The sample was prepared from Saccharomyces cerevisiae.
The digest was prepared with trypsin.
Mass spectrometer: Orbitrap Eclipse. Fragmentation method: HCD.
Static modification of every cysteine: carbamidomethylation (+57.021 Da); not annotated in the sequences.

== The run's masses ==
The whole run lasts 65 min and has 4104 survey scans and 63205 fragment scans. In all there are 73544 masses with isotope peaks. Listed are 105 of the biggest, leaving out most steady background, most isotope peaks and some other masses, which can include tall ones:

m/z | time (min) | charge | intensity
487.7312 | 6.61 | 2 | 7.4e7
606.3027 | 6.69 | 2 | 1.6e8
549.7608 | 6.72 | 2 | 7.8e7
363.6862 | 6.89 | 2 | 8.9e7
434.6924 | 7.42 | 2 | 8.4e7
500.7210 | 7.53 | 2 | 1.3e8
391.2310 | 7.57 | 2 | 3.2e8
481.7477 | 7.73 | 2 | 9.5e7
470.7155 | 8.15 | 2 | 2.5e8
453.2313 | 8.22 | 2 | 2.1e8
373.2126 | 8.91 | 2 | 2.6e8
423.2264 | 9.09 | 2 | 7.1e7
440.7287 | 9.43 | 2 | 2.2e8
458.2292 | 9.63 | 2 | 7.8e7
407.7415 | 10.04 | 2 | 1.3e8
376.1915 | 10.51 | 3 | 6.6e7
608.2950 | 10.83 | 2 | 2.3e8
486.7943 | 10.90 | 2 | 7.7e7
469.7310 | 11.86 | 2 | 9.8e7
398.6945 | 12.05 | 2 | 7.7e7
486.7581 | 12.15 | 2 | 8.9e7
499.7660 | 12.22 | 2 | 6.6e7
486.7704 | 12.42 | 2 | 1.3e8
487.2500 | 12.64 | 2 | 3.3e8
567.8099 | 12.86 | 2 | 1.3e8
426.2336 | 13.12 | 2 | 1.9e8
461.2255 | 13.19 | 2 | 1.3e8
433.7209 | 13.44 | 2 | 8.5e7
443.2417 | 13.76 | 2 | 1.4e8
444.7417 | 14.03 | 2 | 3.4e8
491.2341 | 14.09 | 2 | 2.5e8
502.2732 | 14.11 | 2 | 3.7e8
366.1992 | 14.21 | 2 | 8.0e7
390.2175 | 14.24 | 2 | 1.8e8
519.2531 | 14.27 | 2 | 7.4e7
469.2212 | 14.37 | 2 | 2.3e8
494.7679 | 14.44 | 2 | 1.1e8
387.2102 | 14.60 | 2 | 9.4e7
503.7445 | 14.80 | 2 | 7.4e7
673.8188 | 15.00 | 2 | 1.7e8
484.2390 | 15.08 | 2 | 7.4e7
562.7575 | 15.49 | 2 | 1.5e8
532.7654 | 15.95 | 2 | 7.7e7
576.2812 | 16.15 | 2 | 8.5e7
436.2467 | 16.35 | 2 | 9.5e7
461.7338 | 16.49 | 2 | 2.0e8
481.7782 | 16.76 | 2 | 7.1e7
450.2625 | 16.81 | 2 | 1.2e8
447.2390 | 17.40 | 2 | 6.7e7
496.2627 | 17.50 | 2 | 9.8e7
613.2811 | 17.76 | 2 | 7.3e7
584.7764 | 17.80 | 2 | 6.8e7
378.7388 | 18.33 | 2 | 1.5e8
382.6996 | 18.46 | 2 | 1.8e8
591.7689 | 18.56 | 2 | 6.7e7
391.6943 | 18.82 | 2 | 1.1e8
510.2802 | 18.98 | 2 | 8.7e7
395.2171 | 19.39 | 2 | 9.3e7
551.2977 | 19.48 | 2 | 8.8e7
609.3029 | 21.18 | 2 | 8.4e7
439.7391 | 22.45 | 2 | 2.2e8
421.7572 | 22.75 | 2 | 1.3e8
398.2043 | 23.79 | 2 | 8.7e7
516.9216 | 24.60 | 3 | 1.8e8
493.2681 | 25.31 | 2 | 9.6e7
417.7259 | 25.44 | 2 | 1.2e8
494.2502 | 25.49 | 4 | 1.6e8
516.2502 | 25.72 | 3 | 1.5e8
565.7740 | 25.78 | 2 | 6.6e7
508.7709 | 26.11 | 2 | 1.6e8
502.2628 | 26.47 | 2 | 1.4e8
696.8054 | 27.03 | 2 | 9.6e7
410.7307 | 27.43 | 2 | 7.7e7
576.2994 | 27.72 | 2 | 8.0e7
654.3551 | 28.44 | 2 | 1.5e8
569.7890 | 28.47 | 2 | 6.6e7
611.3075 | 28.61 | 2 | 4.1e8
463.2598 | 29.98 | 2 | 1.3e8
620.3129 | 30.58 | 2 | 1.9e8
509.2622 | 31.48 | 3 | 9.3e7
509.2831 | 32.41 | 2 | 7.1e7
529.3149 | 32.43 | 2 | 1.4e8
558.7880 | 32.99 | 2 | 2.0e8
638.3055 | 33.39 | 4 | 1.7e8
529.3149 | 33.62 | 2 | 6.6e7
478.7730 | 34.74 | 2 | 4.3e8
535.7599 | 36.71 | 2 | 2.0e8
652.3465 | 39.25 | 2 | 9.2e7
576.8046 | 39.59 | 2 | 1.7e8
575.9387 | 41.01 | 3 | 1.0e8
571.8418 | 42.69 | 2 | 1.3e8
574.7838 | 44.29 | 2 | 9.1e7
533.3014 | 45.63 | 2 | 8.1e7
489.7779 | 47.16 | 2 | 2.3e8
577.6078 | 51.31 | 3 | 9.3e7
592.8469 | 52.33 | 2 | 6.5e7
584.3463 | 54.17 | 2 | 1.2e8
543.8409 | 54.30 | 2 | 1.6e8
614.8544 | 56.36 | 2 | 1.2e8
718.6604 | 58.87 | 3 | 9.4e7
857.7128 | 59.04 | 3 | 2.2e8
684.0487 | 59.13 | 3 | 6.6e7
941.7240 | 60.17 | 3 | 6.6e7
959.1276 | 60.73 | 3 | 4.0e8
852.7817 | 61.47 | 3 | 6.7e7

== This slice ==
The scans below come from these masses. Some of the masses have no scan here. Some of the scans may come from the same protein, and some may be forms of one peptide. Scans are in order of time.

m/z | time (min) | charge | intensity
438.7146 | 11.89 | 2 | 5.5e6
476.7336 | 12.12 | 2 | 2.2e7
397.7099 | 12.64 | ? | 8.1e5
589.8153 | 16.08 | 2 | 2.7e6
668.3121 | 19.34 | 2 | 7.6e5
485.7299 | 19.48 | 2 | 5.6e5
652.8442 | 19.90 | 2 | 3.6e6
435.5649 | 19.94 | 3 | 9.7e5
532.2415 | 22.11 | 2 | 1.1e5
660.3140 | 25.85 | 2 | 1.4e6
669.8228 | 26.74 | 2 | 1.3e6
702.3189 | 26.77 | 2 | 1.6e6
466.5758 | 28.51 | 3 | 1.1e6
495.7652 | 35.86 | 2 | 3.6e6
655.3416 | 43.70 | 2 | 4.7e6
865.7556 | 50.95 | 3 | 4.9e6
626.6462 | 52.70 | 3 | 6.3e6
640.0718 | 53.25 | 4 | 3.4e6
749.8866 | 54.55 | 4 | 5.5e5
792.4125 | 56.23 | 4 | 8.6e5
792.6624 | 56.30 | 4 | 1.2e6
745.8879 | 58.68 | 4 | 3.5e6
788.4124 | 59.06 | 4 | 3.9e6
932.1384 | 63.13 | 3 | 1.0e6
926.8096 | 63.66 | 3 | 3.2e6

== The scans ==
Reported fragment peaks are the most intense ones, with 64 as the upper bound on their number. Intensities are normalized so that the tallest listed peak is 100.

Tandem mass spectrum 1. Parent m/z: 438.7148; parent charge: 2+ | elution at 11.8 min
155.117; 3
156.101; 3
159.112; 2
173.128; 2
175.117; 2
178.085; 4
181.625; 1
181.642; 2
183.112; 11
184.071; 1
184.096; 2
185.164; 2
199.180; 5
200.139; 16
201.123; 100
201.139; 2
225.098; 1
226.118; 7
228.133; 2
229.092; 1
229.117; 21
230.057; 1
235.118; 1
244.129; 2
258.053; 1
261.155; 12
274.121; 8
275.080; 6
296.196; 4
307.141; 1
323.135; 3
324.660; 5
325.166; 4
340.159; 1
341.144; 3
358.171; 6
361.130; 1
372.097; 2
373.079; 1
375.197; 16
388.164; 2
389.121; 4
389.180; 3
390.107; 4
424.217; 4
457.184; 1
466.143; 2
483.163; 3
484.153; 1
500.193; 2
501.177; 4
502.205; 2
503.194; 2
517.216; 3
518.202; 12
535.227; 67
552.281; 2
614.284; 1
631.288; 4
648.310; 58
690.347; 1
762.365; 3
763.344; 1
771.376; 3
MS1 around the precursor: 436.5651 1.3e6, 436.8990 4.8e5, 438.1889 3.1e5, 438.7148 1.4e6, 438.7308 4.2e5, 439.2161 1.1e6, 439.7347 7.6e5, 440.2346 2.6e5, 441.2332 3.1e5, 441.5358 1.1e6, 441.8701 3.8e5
Labelled peaks: 261.16: y2, 375.20: y3, 535.23: y4, 648.31: y5, 324.66: y5^2+, 229.12: b2, 244.13: y2-17, 358.17: y3-17, 517.22: y4-18, 518.20: y4-17, 631.29: y5-17, 201.12: a2, 229.09: int. NN, 274.12: int. IC, 275.08: int. CN, 388.16: int. ICN, 389.12: int. CNN, 502.21: int. ICNN
Proposed peptide: DLICNNK - possible

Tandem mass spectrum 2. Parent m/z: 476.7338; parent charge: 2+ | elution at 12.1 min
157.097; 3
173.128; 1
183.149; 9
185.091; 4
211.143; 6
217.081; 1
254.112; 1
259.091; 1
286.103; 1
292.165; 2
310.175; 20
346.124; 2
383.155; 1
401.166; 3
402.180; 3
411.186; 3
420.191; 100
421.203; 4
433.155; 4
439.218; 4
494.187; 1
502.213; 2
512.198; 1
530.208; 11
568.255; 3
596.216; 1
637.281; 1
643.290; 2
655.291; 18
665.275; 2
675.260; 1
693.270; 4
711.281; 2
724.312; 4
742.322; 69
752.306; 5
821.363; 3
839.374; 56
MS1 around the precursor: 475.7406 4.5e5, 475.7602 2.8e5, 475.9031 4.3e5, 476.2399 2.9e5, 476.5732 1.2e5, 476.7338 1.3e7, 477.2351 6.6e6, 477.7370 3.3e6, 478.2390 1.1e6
Labelled peaks: 310.18: y2, 439.22: y3, 568.26: y4, 655.29: y5, 742.32: y6, 839.37: y7, 420.19: y7^2+, 211.14: b2, 643.29: b6, 292.17: y2-18, 421.20: y3-18, 637.28: y5-18, 724.31: y6-18, 821.36: y7-18, 411.19: y7-18^2+, 183.15: a2, 157.10: int. PS-28, 185.09: int. PS, 217.08: int. SE, 259.09: int. EE, 346.12: int. SEE, 401.17: int. PSSE, 433.16: int. SSEE, 530.21: int. PSSEE, 693.27: int. PSSEEY
Proposed peptide: LPSSEEYK - confident

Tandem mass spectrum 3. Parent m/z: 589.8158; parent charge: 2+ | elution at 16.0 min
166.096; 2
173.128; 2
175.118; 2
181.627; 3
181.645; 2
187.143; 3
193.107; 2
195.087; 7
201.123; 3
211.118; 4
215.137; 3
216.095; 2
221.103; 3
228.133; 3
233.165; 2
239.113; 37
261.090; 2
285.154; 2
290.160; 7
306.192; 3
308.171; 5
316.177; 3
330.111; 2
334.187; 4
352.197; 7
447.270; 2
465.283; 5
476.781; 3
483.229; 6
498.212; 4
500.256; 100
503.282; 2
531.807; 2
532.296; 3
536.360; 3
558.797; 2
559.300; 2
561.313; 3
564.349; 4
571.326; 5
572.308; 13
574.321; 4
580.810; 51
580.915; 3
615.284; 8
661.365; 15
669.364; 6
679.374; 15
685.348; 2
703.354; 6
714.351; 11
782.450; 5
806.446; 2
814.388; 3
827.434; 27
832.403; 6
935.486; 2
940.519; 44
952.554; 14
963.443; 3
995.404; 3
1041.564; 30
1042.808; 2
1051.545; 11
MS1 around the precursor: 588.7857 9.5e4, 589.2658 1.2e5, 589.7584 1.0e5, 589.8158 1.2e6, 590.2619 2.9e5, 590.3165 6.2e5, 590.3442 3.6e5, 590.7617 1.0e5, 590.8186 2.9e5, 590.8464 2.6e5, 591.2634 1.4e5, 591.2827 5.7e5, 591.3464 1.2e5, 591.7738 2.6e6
Labelled peaks: 175.12: y1, 500.26: y4, 615.28: y5, 714.35: y6, 827.43: y7, 940.52: y8, 1041.56: y9, 239.11: b2, 352.20: b3, 465.28: b4, 564.35: b5, 679.37: b6, 483.23: y4-17, 221.10: b2-18, 334.19: b3-18, 447.27: b4-18, 661.37: b6-18, 211.12: a2, 580.81: parent-18^2+, 187.14: int. TI-28, 215.14: int. TI
Proposed peptide: HTILVDPNNR - confident

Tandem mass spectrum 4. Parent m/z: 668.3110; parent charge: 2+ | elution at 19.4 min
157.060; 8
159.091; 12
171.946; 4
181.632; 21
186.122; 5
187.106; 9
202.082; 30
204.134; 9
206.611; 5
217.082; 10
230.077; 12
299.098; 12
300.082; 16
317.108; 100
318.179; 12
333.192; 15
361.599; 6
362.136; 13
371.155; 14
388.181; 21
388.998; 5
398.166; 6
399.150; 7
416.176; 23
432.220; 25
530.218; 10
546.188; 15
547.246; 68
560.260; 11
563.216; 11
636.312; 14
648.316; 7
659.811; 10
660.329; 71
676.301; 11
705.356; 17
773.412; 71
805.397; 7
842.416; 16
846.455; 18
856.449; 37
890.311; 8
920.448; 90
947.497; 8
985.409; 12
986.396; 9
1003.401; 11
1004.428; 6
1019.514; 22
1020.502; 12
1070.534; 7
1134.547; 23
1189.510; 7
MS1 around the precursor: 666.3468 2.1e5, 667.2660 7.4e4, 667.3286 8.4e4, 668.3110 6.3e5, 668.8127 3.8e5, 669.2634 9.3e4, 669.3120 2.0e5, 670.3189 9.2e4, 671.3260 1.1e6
Labelled peaks: 204.13: y2, 318.18: y3, 432.22: y4, 547.25: y5, 660.33: y6, 773.41: y7, 920.45: y8, 1019.51: y9, 1134.55: y10, 202.08: b2, 317.11: b3, 416.18: b4, 563.22: b5, 676.30: b6, 1189.51: b11, 186.12: y2-18, 187.11: y2-17, 530.22: y5-17, 856.45: y8-64, 299.10: b3-18, 300.08: b3-17, 398.17: b4-18, 399.15: b4-17, 546.19: b5-17, 388.18: a4, 636.31: parent-64^2+, 230.08: int. ND, 362.14: int. DVM(ox)
Proposed peptide: SNDVM(ox)IIDNNGK - confident

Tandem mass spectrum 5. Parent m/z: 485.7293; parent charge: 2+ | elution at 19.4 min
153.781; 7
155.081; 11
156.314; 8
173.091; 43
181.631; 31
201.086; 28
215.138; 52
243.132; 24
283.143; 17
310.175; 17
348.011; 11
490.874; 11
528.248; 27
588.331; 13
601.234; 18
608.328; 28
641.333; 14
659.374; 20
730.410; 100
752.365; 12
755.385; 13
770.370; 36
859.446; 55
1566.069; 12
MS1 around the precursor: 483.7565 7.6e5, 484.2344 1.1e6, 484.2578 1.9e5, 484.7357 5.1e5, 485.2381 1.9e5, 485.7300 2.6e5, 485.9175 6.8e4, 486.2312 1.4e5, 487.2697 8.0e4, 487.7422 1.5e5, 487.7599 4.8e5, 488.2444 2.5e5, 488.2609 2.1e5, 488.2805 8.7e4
Labelled peaks: 310.18: y2, 528.25: y4, 641.33: y5, 770.37: y6, 201.09: b2, 752.37: y6-18, 173.09: a2
Proposed peptide: AEEISMYK - confident

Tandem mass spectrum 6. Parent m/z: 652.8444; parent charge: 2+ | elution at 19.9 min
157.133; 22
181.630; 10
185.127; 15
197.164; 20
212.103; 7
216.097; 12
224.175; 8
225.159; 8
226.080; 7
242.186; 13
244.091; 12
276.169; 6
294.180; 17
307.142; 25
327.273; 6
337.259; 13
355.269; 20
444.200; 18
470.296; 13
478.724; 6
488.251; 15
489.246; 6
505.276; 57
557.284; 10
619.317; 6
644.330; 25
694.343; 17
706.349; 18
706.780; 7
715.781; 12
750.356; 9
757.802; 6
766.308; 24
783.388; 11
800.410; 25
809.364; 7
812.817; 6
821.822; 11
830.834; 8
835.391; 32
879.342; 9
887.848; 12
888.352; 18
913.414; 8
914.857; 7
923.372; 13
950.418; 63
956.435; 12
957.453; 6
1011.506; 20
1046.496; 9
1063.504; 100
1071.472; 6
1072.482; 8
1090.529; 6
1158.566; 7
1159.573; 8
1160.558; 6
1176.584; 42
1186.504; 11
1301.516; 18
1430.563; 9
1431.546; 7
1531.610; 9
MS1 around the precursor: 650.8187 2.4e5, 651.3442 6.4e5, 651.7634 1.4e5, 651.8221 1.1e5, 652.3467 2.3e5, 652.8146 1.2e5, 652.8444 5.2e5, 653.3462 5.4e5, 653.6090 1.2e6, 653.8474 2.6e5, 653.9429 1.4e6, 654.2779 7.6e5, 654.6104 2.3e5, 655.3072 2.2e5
Labelled peaks: 294.18: y2, 505.28: y4, 619.32: y5, 706.35: y6, 835.39: y7, 950.42: y8, 1063.50: y9, 1176.58: y10, 242.19: b2, 355.27: b3, 470.30: b4, 800.41: b7, 1011.51: b9, 1158.57: b10, 276.17: y2-18, 488.25: y4-17, 224.18: b2-18, 225.16: b2-17, 337.26: b3-18, 783.39: b7-17, 327.27: a3, 644.33: parent-17^2+, 212.10: int. NP, 1159.57: b10 isotope
Proposed peptide: KLIDESNPNFK - confident

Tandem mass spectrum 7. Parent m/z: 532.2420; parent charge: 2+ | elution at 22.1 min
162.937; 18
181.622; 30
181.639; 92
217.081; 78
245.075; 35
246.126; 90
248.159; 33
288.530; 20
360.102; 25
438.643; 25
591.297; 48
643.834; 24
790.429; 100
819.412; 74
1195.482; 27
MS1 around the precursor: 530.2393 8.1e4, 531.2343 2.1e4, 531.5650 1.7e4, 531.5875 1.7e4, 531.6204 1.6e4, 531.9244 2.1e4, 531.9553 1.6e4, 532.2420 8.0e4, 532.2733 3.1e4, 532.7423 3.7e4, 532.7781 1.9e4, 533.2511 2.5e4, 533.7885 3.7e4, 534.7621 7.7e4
Labelled peaks: 248.16: y2, 591.30: y5, 819.41: y7, 245.08: b2, 360.10: b3, 217.08: a2
Proposed peptide: DEDLEDVTK - confident

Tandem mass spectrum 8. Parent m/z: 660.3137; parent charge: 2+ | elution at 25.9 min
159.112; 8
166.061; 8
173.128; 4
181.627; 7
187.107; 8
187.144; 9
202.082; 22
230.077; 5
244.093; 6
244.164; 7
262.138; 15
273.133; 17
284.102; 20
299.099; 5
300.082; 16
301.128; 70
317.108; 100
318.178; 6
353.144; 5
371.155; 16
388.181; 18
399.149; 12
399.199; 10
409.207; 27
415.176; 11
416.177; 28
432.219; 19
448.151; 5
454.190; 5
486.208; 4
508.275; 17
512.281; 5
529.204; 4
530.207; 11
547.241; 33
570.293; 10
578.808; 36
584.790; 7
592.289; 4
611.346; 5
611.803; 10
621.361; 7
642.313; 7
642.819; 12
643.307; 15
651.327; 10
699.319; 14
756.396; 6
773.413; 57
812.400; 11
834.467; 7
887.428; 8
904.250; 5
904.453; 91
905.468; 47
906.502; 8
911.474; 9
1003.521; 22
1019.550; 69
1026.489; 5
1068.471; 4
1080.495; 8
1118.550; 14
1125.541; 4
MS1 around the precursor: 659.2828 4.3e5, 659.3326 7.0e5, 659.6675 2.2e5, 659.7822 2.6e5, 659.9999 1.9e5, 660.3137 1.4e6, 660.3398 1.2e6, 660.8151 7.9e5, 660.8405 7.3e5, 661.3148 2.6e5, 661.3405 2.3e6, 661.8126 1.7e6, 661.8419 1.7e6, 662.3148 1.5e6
Against scan 4, the neutral mass is about 15.99 Da lighter. Shared peaks include scan 4's b2, b3, b4, y3, y4, y5 and y7. Shifted by that mass: scan 4's y8 to 904.45, y9 to 1003.52, y10 to 1118.55.
Labelled peaks: 318.18: y3, 432.22: y4, 547.24: y5, 773.41: y7, 904.45: y8, 1003.52: y9, 1118.55: y10, 202.08: b2, 317.11: b3, 416.18: b4, 187.11: y2-17, 642.31: y6-18, 643.31: y6-17, 887.43: y8-17, 299.10: b3-18, 300.08: b3-17, 399.15: b4-17, 529.20: b5-18, 388.18: a4, 230.08: int. ND
Proposed peptide: SNDVMIIDNNGK - confident

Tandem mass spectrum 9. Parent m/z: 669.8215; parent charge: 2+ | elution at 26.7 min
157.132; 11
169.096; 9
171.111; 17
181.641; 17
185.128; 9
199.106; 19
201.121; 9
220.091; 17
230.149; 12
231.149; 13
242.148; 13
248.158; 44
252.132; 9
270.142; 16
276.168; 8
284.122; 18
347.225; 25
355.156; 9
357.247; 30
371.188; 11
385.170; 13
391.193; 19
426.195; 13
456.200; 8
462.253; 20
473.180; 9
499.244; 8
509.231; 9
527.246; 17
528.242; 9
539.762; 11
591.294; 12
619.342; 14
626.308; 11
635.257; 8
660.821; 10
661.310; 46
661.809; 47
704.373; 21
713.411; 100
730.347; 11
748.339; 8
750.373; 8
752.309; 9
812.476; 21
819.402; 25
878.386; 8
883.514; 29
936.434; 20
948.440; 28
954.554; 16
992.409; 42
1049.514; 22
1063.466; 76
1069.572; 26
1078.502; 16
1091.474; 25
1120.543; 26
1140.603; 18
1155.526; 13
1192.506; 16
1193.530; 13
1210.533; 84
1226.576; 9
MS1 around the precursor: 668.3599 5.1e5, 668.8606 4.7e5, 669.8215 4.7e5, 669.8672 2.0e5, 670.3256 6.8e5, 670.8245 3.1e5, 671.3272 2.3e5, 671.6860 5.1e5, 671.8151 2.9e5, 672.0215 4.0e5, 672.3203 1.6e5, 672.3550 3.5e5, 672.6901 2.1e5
Compared with scan 7, this peptide measures about 275.16 Da heavier. Recurring here: that scan's y2, y5 and y7. Moved by the same mass: scan 7's b3 to 635.26 (b5 here).
Labelled peaks: 248.16: y2, 347.23: y3, 462.25: y4, 591.29: y5, 704.37: y6, 819.40: y7, 948.44: y8, 1063.47: y9, 1210.53: y10, 276.17: b2, 391.19: b3, 635.26: b5, 748.34: b6, 992.41: b8, 1091.47: b9, 230.15: y2-18, 661.31: parent-17^2+, 201.12: int. VT, 473.18: int. DEDL, 661.81: parent-17^2+ isotope
Proposed peptide: KFDEDLEDVTK - confident

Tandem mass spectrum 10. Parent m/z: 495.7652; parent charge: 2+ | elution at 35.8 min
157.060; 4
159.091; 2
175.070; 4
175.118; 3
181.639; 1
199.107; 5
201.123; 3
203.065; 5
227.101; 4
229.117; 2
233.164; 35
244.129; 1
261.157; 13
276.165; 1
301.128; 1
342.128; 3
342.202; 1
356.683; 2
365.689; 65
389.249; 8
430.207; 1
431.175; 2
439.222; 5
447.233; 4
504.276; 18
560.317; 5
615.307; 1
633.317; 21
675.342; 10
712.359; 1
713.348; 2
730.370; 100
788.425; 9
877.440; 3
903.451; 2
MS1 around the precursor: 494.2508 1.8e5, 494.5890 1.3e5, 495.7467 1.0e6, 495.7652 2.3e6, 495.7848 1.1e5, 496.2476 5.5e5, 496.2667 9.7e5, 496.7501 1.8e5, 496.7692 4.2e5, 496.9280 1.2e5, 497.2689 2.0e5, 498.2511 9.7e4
Labelled peaks: 175.12: y1, 276.17: y2, 389.25: y3, 504.28: y4, 633.32: y5, 730.37: y6, 365.69: y6^2+, 877.44: y7, 439.22: y7^2+, 261.16: b2, 244.13: y4-17^2+, 615.31: y5-18, 712.36: y6-18, 713.35: y6-17, 356.68: y6-18^2+, 233.16: a2, 199.11: int. PE-28, 201.12: int. DL-28, 227.10: int. PE, 229.12: int. DL, 342.13: int. PED
Proposed peptide: IFPEDLTR - confident

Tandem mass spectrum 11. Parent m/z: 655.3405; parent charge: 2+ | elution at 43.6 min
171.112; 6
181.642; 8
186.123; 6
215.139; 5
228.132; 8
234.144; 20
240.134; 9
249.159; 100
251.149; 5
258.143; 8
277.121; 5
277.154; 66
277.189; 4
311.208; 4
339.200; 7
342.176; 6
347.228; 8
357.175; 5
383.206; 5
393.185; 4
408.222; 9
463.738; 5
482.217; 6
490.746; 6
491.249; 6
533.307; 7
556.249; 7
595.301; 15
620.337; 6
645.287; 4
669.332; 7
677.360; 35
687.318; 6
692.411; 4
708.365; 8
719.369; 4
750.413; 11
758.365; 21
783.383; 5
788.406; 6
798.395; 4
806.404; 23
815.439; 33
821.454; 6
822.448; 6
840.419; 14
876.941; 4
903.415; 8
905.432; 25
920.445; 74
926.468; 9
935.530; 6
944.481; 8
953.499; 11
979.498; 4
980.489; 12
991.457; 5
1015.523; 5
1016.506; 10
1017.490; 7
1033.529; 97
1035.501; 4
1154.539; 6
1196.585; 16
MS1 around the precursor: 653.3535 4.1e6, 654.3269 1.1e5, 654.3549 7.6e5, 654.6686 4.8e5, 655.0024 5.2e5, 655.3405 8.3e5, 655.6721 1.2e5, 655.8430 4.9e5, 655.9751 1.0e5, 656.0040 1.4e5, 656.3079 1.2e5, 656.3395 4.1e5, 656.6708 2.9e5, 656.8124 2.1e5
Labelled peaks: 234.14: y2, 347.23: y3, 533.31: y4, 620.34: y5, 677.36: y6, 806.40: y7, 920.45: y8, 1033.53: y9, 1196.59: y10, 277.15: b2, 903.42: y8-17, 1015.52: y9-18, 1016.51: y9-17, 249.16: a2, 228.13: int. LN, 357.18: int. LNE
Proposed peptide: LYLNEGSWISK - confident

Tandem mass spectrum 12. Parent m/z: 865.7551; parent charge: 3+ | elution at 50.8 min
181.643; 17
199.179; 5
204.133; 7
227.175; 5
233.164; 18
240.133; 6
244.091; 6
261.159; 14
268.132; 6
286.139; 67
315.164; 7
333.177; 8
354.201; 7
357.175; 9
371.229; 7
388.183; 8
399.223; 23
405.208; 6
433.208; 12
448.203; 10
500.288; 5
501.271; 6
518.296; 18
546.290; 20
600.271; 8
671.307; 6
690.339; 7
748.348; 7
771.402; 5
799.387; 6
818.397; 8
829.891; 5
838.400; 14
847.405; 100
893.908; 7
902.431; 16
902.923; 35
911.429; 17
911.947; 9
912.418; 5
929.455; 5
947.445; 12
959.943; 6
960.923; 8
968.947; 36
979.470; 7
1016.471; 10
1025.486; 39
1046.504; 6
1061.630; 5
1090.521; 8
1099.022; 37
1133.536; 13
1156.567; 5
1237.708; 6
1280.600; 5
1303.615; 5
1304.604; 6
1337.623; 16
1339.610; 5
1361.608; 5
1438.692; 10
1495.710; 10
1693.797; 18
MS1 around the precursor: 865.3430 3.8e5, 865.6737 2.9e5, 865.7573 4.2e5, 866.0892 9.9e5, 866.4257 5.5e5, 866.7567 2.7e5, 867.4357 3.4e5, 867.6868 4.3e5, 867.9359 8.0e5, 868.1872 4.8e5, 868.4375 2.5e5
Labelled peaks: 204.13: y2, 333.18: y3, 448.20: y4, 690.34: y6, 818.40: y7, 947.45: y8, 1046.50: y9, 1133.54: y10, 1280.60: y11, 1337.62: y12, 1438.69: y13, 1495.71: y14, 748.35: y14^2+, 1693.80: y16, 847.41: y16^2+, 911.43: y17^2+, 968.95: y18^2+, 1025.49: y19^2+, 1099.02: y20^2+, 286.14: b3, 399.22: b4, 546.29: b5, 315.16: y3-18, 838.40: y16-18^2+, 902.43: y17-18^2+, 902.92: y17-17^2+, 959.94: y18-18^2+, 1016.47: y19-18^2+, 1090.52: y20-17^2+, 268.13: b3-18, 371.23: a4, 518.30: a5, 199.18: int. LL-28, 227.18: int. LL, 233.16: int. LF-28, 244.09: int. DQ, 261.16: int. LF, 357.18: int. IDQ
Proposed peptide: GDLLFIDQPTGTGFSVEQNKDEGK - confident

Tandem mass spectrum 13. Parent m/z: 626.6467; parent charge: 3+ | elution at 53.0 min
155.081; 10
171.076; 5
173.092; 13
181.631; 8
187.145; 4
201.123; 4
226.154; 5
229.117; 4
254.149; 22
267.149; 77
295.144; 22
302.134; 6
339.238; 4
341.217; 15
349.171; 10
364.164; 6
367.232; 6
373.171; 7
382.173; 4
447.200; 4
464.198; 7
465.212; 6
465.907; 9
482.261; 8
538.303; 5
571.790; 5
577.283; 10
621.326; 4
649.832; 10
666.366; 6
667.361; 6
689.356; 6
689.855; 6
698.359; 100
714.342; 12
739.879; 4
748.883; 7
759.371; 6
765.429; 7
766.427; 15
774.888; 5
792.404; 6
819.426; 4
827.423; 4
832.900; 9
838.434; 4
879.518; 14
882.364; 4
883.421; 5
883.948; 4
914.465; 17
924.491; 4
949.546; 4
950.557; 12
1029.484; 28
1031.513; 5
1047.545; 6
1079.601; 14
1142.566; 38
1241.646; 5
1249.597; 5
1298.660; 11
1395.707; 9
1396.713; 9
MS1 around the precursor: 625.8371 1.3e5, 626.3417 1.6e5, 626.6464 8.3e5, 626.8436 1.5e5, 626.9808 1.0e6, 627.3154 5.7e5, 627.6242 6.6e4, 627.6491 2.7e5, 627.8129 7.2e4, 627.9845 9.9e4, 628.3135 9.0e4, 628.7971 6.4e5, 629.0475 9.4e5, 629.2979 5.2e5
Labelled peaks: 349.17: y3, 464.20: y4, 577.28: y5, 714.34: y6, 827.42: y7, 914.47: y8, 1029.48: y9, 1142.57: y10, 571.79: y10^2+, 1241.65: y11, 621.33: y11^2+, 1298.66: y12, 649.83: y12^2+, 1395.71: y13, 698.36: y13^2+, 748.88: y14^2+, 792.40: y15^2+, 295.14: b2, 382.17: b3, 689.36: y13-18^2+, 739.88: y14-18^2+, 364.16: b3-18, 465.21: b4-18, 1396.71: b13-18, 267.15: a2, 155.08: int. PG, 201.12: int. SL, 229.12: int. ID, 254.15: int. PGV, 367.23: int. PGVI, 482.26: int. PGVID, 689.86: y13-18^2+ isotope
Proposed peptide: FFSTPGVIDSLHLDSDK - confident

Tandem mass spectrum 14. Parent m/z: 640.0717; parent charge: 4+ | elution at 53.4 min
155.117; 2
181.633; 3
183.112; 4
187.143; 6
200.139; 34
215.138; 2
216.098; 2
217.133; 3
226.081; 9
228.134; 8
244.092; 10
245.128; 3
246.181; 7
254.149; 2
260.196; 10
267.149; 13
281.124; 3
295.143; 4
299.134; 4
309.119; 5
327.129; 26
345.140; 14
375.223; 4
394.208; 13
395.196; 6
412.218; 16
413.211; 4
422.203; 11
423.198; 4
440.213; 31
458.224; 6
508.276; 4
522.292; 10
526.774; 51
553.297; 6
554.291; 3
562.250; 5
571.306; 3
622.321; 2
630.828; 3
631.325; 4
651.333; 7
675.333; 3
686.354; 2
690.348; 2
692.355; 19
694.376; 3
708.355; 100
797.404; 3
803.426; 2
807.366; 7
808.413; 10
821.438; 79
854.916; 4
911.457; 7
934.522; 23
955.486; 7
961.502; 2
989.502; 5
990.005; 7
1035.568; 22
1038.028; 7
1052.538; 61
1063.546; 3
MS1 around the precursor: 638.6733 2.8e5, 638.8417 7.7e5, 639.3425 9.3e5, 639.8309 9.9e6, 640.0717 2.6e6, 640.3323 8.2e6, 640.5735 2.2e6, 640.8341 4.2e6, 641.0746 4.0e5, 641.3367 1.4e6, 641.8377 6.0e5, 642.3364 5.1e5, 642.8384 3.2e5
Relative to scan 13, the neutral mass is about 679.34 Da heavier. The peaks in common include that scan's b2. Shifted by that mass, divided by the ion's charge: scan 13's y10^2+ to 911.46 (y15^2+ here), y12^2+ to 989.50 (y17^2+ here), y13^2+ to 1038.03 (y18^2+ here).
Labelled peaks: 797.40: y13^2+, 854.92: y14^2+, 911.46: y15^2+, 989.50: y17^2+, 1038.03: y18^2+, 692.36: y18^3+, 295.14: b2, 651.33: b12^2+, 267.15: a2, 990.01: y17^2+ isotope
Proposed peptide: FFSTPGVIDSLHLDSDKIDHWK - probable

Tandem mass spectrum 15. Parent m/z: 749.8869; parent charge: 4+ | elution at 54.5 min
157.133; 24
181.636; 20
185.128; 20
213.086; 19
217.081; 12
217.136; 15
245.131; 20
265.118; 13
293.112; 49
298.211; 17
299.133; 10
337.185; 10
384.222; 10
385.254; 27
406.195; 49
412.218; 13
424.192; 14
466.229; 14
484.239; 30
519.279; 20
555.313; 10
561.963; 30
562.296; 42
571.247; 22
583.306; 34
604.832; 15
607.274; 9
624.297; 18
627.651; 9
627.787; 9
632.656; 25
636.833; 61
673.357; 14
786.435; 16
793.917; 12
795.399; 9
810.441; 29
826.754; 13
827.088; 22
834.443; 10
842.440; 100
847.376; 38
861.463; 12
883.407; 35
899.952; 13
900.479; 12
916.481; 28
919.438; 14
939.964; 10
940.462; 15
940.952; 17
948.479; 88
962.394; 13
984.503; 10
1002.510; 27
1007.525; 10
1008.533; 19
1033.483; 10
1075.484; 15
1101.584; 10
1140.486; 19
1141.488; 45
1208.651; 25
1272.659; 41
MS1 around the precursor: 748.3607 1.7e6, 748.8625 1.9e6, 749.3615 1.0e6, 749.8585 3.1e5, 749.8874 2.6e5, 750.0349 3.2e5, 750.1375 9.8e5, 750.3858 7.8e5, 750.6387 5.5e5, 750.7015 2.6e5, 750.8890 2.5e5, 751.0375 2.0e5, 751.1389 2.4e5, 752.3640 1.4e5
Labelled peaks: 385.25: y3, 1272.66: y11, 636.83: y11^2+, 793.92: y14^2+, 842.44: y15^2+, 561.96: y15^3+, 899.95: y16^2+, 948.48: y17^2+, 632.66: y17^3+, 826.75: y23^3+, 293.11: b2, 406.20: b3, 519.28: b4, 673.36: b6, 786.44: b7, 1002.51: b9, 1101.58: b10, 604.83: y11-64^2+, 810.44: y15-64^2+, 916.48: y17-64^2+, 939.96: y17-17^2+, 984.50: b9-18, 265.12: a2, 213.09: int. PD, 217.08: int. SE, 299.13: int. PSN, 412.22: int. PSNI, 484.24: int. PGLSE, 583.31: int. PGLSEV, 624.30: int. PDPSNI, 562.30: y15^3+ isotope, 827.09: y23^3+ isotope, 940.46: y17-17^2+ isotope
Proposed peptide: YELLPGLSEVPDPSNIPQM(ox)HAGHIPLR - probable

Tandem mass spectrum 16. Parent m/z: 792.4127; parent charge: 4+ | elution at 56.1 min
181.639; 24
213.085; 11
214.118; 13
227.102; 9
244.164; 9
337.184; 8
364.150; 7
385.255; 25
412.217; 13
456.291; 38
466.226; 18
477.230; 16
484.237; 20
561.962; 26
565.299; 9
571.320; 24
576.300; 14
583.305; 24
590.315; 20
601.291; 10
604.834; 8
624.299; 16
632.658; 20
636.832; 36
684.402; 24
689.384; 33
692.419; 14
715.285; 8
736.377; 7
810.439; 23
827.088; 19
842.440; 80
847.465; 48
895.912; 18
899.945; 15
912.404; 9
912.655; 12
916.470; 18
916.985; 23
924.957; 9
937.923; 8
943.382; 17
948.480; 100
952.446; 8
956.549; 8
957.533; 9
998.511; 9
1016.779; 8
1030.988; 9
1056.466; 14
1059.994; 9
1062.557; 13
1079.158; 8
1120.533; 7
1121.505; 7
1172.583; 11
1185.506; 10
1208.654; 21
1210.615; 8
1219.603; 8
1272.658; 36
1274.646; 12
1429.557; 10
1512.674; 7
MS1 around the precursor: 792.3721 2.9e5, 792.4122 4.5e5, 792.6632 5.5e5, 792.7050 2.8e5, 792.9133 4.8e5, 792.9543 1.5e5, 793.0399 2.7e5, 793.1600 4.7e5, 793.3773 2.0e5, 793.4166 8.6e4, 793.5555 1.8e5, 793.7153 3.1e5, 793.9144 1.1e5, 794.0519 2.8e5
Relative to scan 15, this peptide measures about 170.10 Da heavier. Shared peaks include that scan's y3, y11, y11^2+, y15^2+, y15^3+, y16^2+, y17^2+ and y17^3+. Moved by the same mass: that scan's b3 to 576.30 (b5 here), b4 to 689.38 (b6 here), b7 to 956.55 (b9 here).
Labelled peaks: 385.26: y3, 692.42: y6, 1272.66: y11, 636.83: y11^2+, 842.44: y15^2+, 561.96: y15^3+, 899.95: y16^2+, 948.48: y17^2+, 632.66: y17^3+, 576.30: b5, 689.38: b6, 956.55: b9, 1208.65: y11-64, 604.83: y11-64^2+, 810.44: y15-64^2+, 364.15: int. AYE, 412.22: int. PSNI, 477.23: int. AYEL, 484.24: int. PGLSE, 583.31: int. PGLSEV, 624.30: int. PDPSNI
Proposed peptide: VAYELLPGLSEVPDPSNIPQM(ox)HAGHIPLR - probable

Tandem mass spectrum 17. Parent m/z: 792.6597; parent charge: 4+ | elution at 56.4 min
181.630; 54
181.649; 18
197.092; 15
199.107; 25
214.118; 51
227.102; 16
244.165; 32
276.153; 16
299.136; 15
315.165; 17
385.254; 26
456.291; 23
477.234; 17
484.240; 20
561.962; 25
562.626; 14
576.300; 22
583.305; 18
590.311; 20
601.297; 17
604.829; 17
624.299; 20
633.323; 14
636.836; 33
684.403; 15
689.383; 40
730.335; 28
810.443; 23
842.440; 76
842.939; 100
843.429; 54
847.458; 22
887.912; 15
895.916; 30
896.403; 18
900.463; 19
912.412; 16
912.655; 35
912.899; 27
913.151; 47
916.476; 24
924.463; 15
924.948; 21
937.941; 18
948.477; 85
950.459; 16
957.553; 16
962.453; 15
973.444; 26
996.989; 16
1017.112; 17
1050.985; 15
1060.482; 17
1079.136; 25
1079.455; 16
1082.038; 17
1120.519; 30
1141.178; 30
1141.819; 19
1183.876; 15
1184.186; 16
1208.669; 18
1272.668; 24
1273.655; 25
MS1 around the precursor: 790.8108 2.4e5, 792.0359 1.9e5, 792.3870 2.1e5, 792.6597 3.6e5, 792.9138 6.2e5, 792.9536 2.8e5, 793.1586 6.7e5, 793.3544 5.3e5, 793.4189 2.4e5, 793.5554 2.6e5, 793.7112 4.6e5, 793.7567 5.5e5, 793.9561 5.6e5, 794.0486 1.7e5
Labelled peaks: 385.25: y3, 1272.67: y11, 636.84: y11^2+, 842.44: y15^2+, 561.96: y15^3+, 948.48: y17^2+, 576.30: b5, 689.38: b6, 1208.67: y11-64, 810.44: y15-64^2+, 916.48: y17-64^2+, 299.14: int. PSN, 315.17: int. SNI, 477.23: int. AYEL, 484.24: int. PGLSE, 583.31: int. PGLSEV, 624.30: int. PDPSNI, 842.94: y15^2+ isotope
Proposed peptide: VAYELLPGLSEVPDPSNIPQM(ox)HAGHIPLR via the M+1 peak - possible

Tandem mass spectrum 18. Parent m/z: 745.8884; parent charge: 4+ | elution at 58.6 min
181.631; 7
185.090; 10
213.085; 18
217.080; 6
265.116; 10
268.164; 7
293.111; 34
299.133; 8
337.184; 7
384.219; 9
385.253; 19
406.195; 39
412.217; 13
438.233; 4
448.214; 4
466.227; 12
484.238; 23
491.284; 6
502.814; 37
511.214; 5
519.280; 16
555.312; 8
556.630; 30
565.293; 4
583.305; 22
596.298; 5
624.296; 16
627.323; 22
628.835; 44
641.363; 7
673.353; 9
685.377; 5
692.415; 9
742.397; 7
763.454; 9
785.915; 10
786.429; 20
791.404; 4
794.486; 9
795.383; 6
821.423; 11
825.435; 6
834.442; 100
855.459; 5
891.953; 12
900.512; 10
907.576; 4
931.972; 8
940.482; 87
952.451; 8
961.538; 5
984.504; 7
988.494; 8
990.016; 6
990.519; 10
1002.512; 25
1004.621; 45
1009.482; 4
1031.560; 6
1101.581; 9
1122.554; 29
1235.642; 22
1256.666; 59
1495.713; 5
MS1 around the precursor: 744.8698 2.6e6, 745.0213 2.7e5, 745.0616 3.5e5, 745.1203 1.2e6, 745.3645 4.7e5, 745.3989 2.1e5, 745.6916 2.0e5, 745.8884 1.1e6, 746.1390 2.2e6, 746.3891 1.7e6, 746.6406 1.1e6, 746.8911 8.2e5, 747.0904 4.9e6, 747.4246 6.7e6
Compared with scan 15, this peptide measures about 15.99 Da lighter. Recurring here: scan 15's b2, b3, b4, b6, b7, b9, b10 and y3. Moved by the same mass, divided by the ion's charge: that scan's y11 to 1256.67, y11^2+ to 628.84, y14^2+ to 785.92, y15^2+ to 834.44, y15^3+ to 556.63.
Labelled peaks: 385.25: y3, 692.42: y6, 763.45: y7, 900.51: y8, 1031.56: y9, 1256.67: y11, 628.84: y11^2+, 685.38: y12^2+, 742.40: y13^2+, 785.92: y14^2+, 834.44: y15^2+, 556.63: y15^3+, 891.95: y16^2+, 940.48: y17^2+, 627.32: y17^3+, 990.02: y18^2+, 821.42: y23^3+, 293.11: b2, 406.20: b3, 519.28: b4, 673.35: b6, 786.43: b7, 1002.51: b9, 1101.58: b10, 825.44: y15-18^2+, 931.97: y17-17^2+, 855.46: b8-18, 984.50: b9-18, 265.12: a2, 491.28: a4, 185.09: int. PS, 213.09: int. PD, 217.08: int. SE, 268.16: int. LPG, 299.13: int. PSN, 412.22: int. PSNI, 484.24: int. PGLSE, 511.21: int. PDPSN, 583.31: int. PGLSEV, 624.30: int. PDPSNI, 990.52: y18^2+ isotope
Proposed peptide: YELLPGLSEVPDPSNIPQMHAGHIPLR - confident

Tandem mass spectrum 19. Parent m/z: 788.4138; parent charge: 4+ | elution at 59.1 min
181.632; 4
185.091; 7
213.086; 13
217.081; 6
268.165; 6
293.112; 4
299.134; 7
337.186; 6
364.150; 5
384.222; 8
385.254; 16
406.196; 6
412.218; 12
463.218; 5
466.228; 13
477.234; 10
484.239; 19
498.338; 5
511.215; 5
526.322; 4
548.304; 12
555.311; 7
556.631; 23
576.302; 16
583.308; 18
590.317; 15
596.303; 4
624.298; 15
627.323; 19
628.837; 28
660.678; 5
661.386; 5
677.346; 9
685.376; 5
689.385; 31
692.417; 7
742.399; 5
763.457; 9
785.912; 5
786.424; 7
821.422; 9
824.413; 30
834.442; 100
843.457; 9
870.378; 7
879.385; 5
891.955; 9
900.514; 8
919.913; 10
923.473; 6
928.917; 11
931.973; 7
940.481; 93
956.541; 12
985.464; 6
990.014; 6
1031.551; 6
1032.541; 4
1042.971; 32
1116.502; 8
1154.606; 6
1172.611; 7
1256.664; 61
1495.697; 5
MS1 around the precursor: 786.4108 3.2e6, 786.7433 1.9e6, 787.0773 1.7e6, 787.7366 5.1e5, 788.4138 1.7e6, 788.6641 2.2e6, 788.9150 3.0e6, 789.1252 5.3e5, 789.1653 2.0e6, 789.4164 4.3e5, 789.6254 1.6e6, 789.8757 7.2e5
Against scan 16, the neutral mass is about 16.00 Da lighter. The peaks in common include that scan's b5, b6, b9, y3 and y6. Moved by the same mass, divided by the ion's charge: that scan's y11 to 1256.66, y11^2+ to 628.84, y15^2+ to 834.44, y15^3+ to 556.63, y16^2+ to 891.96.
Labelled peaks: 385.25: y3, 498.34: y4, 692.42: y6, 763.46: y7, 900.51: y8, 1031.55: y9, 1256.66: y11, 628.84: y11^2+, 685.38: y12^2+, 742.40: y13^2+, 785.91: y14^2+, 834.44: y15^2+, 556.63: y15^3+, 891.96: y16^2+, 940.48: y17^2+, 627.32: y17^3+, 990.01: y18^2+, 821.42: y23^3+, 463.22: b4, 576.30: b5, 689.39: b6, 843.46: b8, 956.54: b9, 1172.61: b11, 931.97: y17-17^2+, 548.30: a5, 661.39: a6, 185.09: int. PS, 213.09: int. PD, 217.08: int. SE, 268.17: int. LPG, 293.11: int. YE, 299.13: int. PSN, 364.15: int. AYE, 406.20: int. YEL, 412.22: int. PSNI, 477.23: int. AYEL, 484.24: int. PGLSE, 511.22: int. PDPSN, 583.31: int. PGLSEV, 624.30: int. PDPSNI
Proposed peptide: VAYELLPGLSEVPDPSNIPQMHAGHIPLR - confident

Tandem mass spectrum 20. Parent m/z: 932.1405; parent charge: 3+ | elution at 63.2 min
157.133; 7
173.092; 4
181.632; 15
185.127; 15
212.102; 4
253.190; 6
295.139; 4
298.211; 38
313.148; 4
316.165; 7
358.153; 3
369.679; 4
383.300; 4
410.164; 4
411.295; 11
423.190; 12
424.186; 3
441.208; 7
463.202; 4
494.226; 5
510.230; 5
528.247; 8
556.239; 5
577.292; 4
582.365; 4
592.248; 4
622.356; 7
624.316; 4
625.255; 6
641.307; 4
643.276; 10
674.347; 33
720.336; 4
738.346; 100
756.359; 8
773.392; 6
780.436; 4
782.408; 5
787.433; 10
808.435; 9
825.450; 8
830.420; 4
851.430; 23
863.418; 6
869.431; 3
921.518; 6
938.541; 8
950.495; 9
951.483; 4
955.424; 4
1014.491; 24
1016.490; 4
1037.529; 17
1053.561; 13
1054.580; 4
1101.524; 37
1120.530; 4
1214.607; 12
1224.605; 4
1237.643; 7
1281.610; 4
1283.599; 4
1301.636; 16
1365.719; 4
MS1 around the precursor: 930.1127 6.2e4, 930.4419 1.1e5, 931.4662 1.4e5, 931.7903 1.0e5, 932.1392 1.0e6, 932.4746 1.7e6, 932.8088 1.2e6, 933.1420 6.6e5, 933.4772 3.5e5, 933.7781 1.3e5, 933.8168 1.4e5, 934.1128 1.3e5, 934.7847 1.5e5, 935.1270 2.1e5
Labelled peaks: 423.19: y3, 494.23: y4, 738.35: y6, 369.68: y6^2+, 851.43: y7, 1014.49: y8, 1101.52: y9, 1214.61: y10, 1301.64: y11, 185.13: b2, 298.21: b3, 411.30: b4, 582.37: b6, 825.45: b8, 938.54: b9, 1053.56: b10, 1365.72: b13, 577.29: y5-64, 674.35: y6-64, 720.34: y6-18, 787.43: y7-64, 950.50: y8-64, 1037.53: y9-64, 1237.64: y11-64, 622.36: b7-17, 808.44: b8-17, 921.52: b9-17, 157.13: a2, 383.30: a4, 212.10: int. PN, 295.14: int. PNT-18, 313.15: int. PNT, 316.17: int. PFA, 441.21: int. PNTQ, 463.20: int. PFAM(ox)
Proposed peptide: ALLIGNGWIDPNTQSLSYLPFAM(ox)EK - confident

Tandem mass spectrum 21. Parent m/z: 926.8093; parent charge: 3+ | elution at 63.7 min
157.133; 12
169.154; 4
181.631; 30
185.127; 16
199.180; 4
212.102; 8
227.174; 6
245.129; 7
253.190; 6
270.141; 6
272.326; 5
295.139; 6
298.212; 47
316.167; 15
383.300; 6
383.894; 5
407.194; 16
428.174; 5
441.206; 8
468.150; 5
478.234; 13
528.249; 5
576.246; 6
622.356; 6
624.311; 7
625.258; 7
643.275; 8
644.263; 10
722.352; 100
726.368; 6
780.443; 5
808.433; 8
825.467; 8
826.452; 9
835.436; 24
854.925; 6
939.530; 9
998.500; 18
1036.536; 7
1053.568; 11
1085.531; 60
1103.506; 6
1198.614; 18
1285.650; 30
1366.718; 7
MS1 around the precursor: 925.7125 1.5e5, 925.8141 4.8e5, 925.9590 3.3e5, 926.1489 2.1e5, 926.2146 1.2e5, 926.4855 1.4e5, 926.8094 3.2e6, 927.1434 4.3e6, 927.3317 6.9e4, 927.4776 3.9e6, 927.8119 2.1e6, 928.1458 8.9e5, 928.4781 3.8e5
Against scan 20, this peptide measures about 15.99 Da lighter. The peaks in common include scan 20's b2, b3, b8 and b10. Shifted by that mass: scan 20's y3 to 407.19, y4 to 478.23, y6 to 722.35, y7 to 835.44, y8 to 998.50.
Labelled peaks: 407.19: y3, 478.23: y4, 722.35: y6, 835.44: y7, 998.50: y8, 1085.53: y9, 1198.61: y10, 1285.65: y11, 185.13: b2, 298.21: b3, 825.47: b8, 1053.57: b10, 622.36: b7-17, 808.43: b8-17, 1036.54: b10-17, 157.13: a2, 199.18: int. LL-28, 212.10: int. PN, 227.17: int. LL, 245.13: int. PF, 316.17: int. PFA, 428.17: int. DPNT, 441.21: int. PNTQ, 576.25: int. PFAME
Proposed peptide: ALLIGNGWIDPNTQSLSYLPFAMEK - confident

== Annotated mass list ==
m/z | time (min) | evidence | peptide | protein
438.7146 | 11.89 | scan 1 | DLICNNK (uncertain) | KEX1, if the peptide is right
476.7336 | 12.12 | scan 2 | LPSSEEYK | KEX1
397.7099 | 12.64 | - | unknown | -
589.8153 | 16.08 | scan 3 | HTILVDPNNR | KEX1
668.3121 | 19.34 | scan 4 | SNDVM(ox)IIDNNGK | KEX1
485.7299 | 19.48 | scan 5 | AEEISMYK | KEX1
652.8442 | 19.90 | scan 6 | KLIDESNPNFK | KEX1
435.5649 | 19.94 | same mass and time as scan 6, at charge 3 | KLIDESNPNFK | KEX1
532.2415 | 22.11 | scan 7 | DEDLEDVTK | KEX1
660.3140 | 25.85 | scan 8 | SNDVMIIDNNGK | KEX1
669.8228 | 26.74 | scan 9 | KFDEDLEDVTK | KEX1
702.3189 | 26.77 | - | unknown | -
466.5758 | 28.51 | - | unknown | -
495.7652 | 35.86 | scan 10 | IFPEDLTR | KEX1
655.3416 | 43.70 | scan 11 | LYLNEGSWISK | KEX1
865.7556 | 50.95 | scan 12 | GDLLFIDQPTGTGFSVEQNKDEGK | KEX1
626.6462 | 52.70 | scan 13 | FFSTPGVIDSLHLDSDK | KEX1
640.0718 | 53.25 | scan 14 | FFSTPGVIDSLHLDSDKIDHWK | KEX1
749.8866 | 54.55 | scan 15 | YELLPGLSEVPDPSNIPQM(ox)HAGHIPLR | KEX1
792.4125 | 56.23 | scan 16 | VAYELLPGLSEVPDPSNIPQM(ox)HAGHIPLR | KEX1
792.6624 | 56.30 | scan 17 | VAYELLPGLSEVPDPSNIPQM(ox)HAGHIPLR via the M+1 peak (uncertain) | KEX1, if the peptide is right
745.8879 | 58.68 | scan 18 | YELLPGLSEVPDPSNIPQMHAGHIPLR | KEX1
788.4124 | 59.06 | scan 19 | VAYELLPGLSEVPDPSNIPQMHAGHIPLR | KEX1
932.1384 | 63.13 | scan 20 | ALLIGNGWIDPNTQSLSYLPFAM(ox)EK | KEX1
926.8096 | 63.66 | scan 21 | ALLIGNGWIDPNTQSLSYLPFAMEK | KEX1

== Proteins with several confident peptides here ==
- Scans 2, 3, 4, 5, 6, 7, 8, 9, 10, 11, 12, 13, 14, 15, 16, 18, 19, 20 and 21: 15 peptides of Pheromone-processing carboxypeptidase KEX1 (KEX1, P09620). These scans cover residues 23-59, 122-156, 161-171, 183-190, 229-264, 344-365, 488-499, 609-616 and 647-656 of its 729 residues. Scans 1 and 17 may belong here too.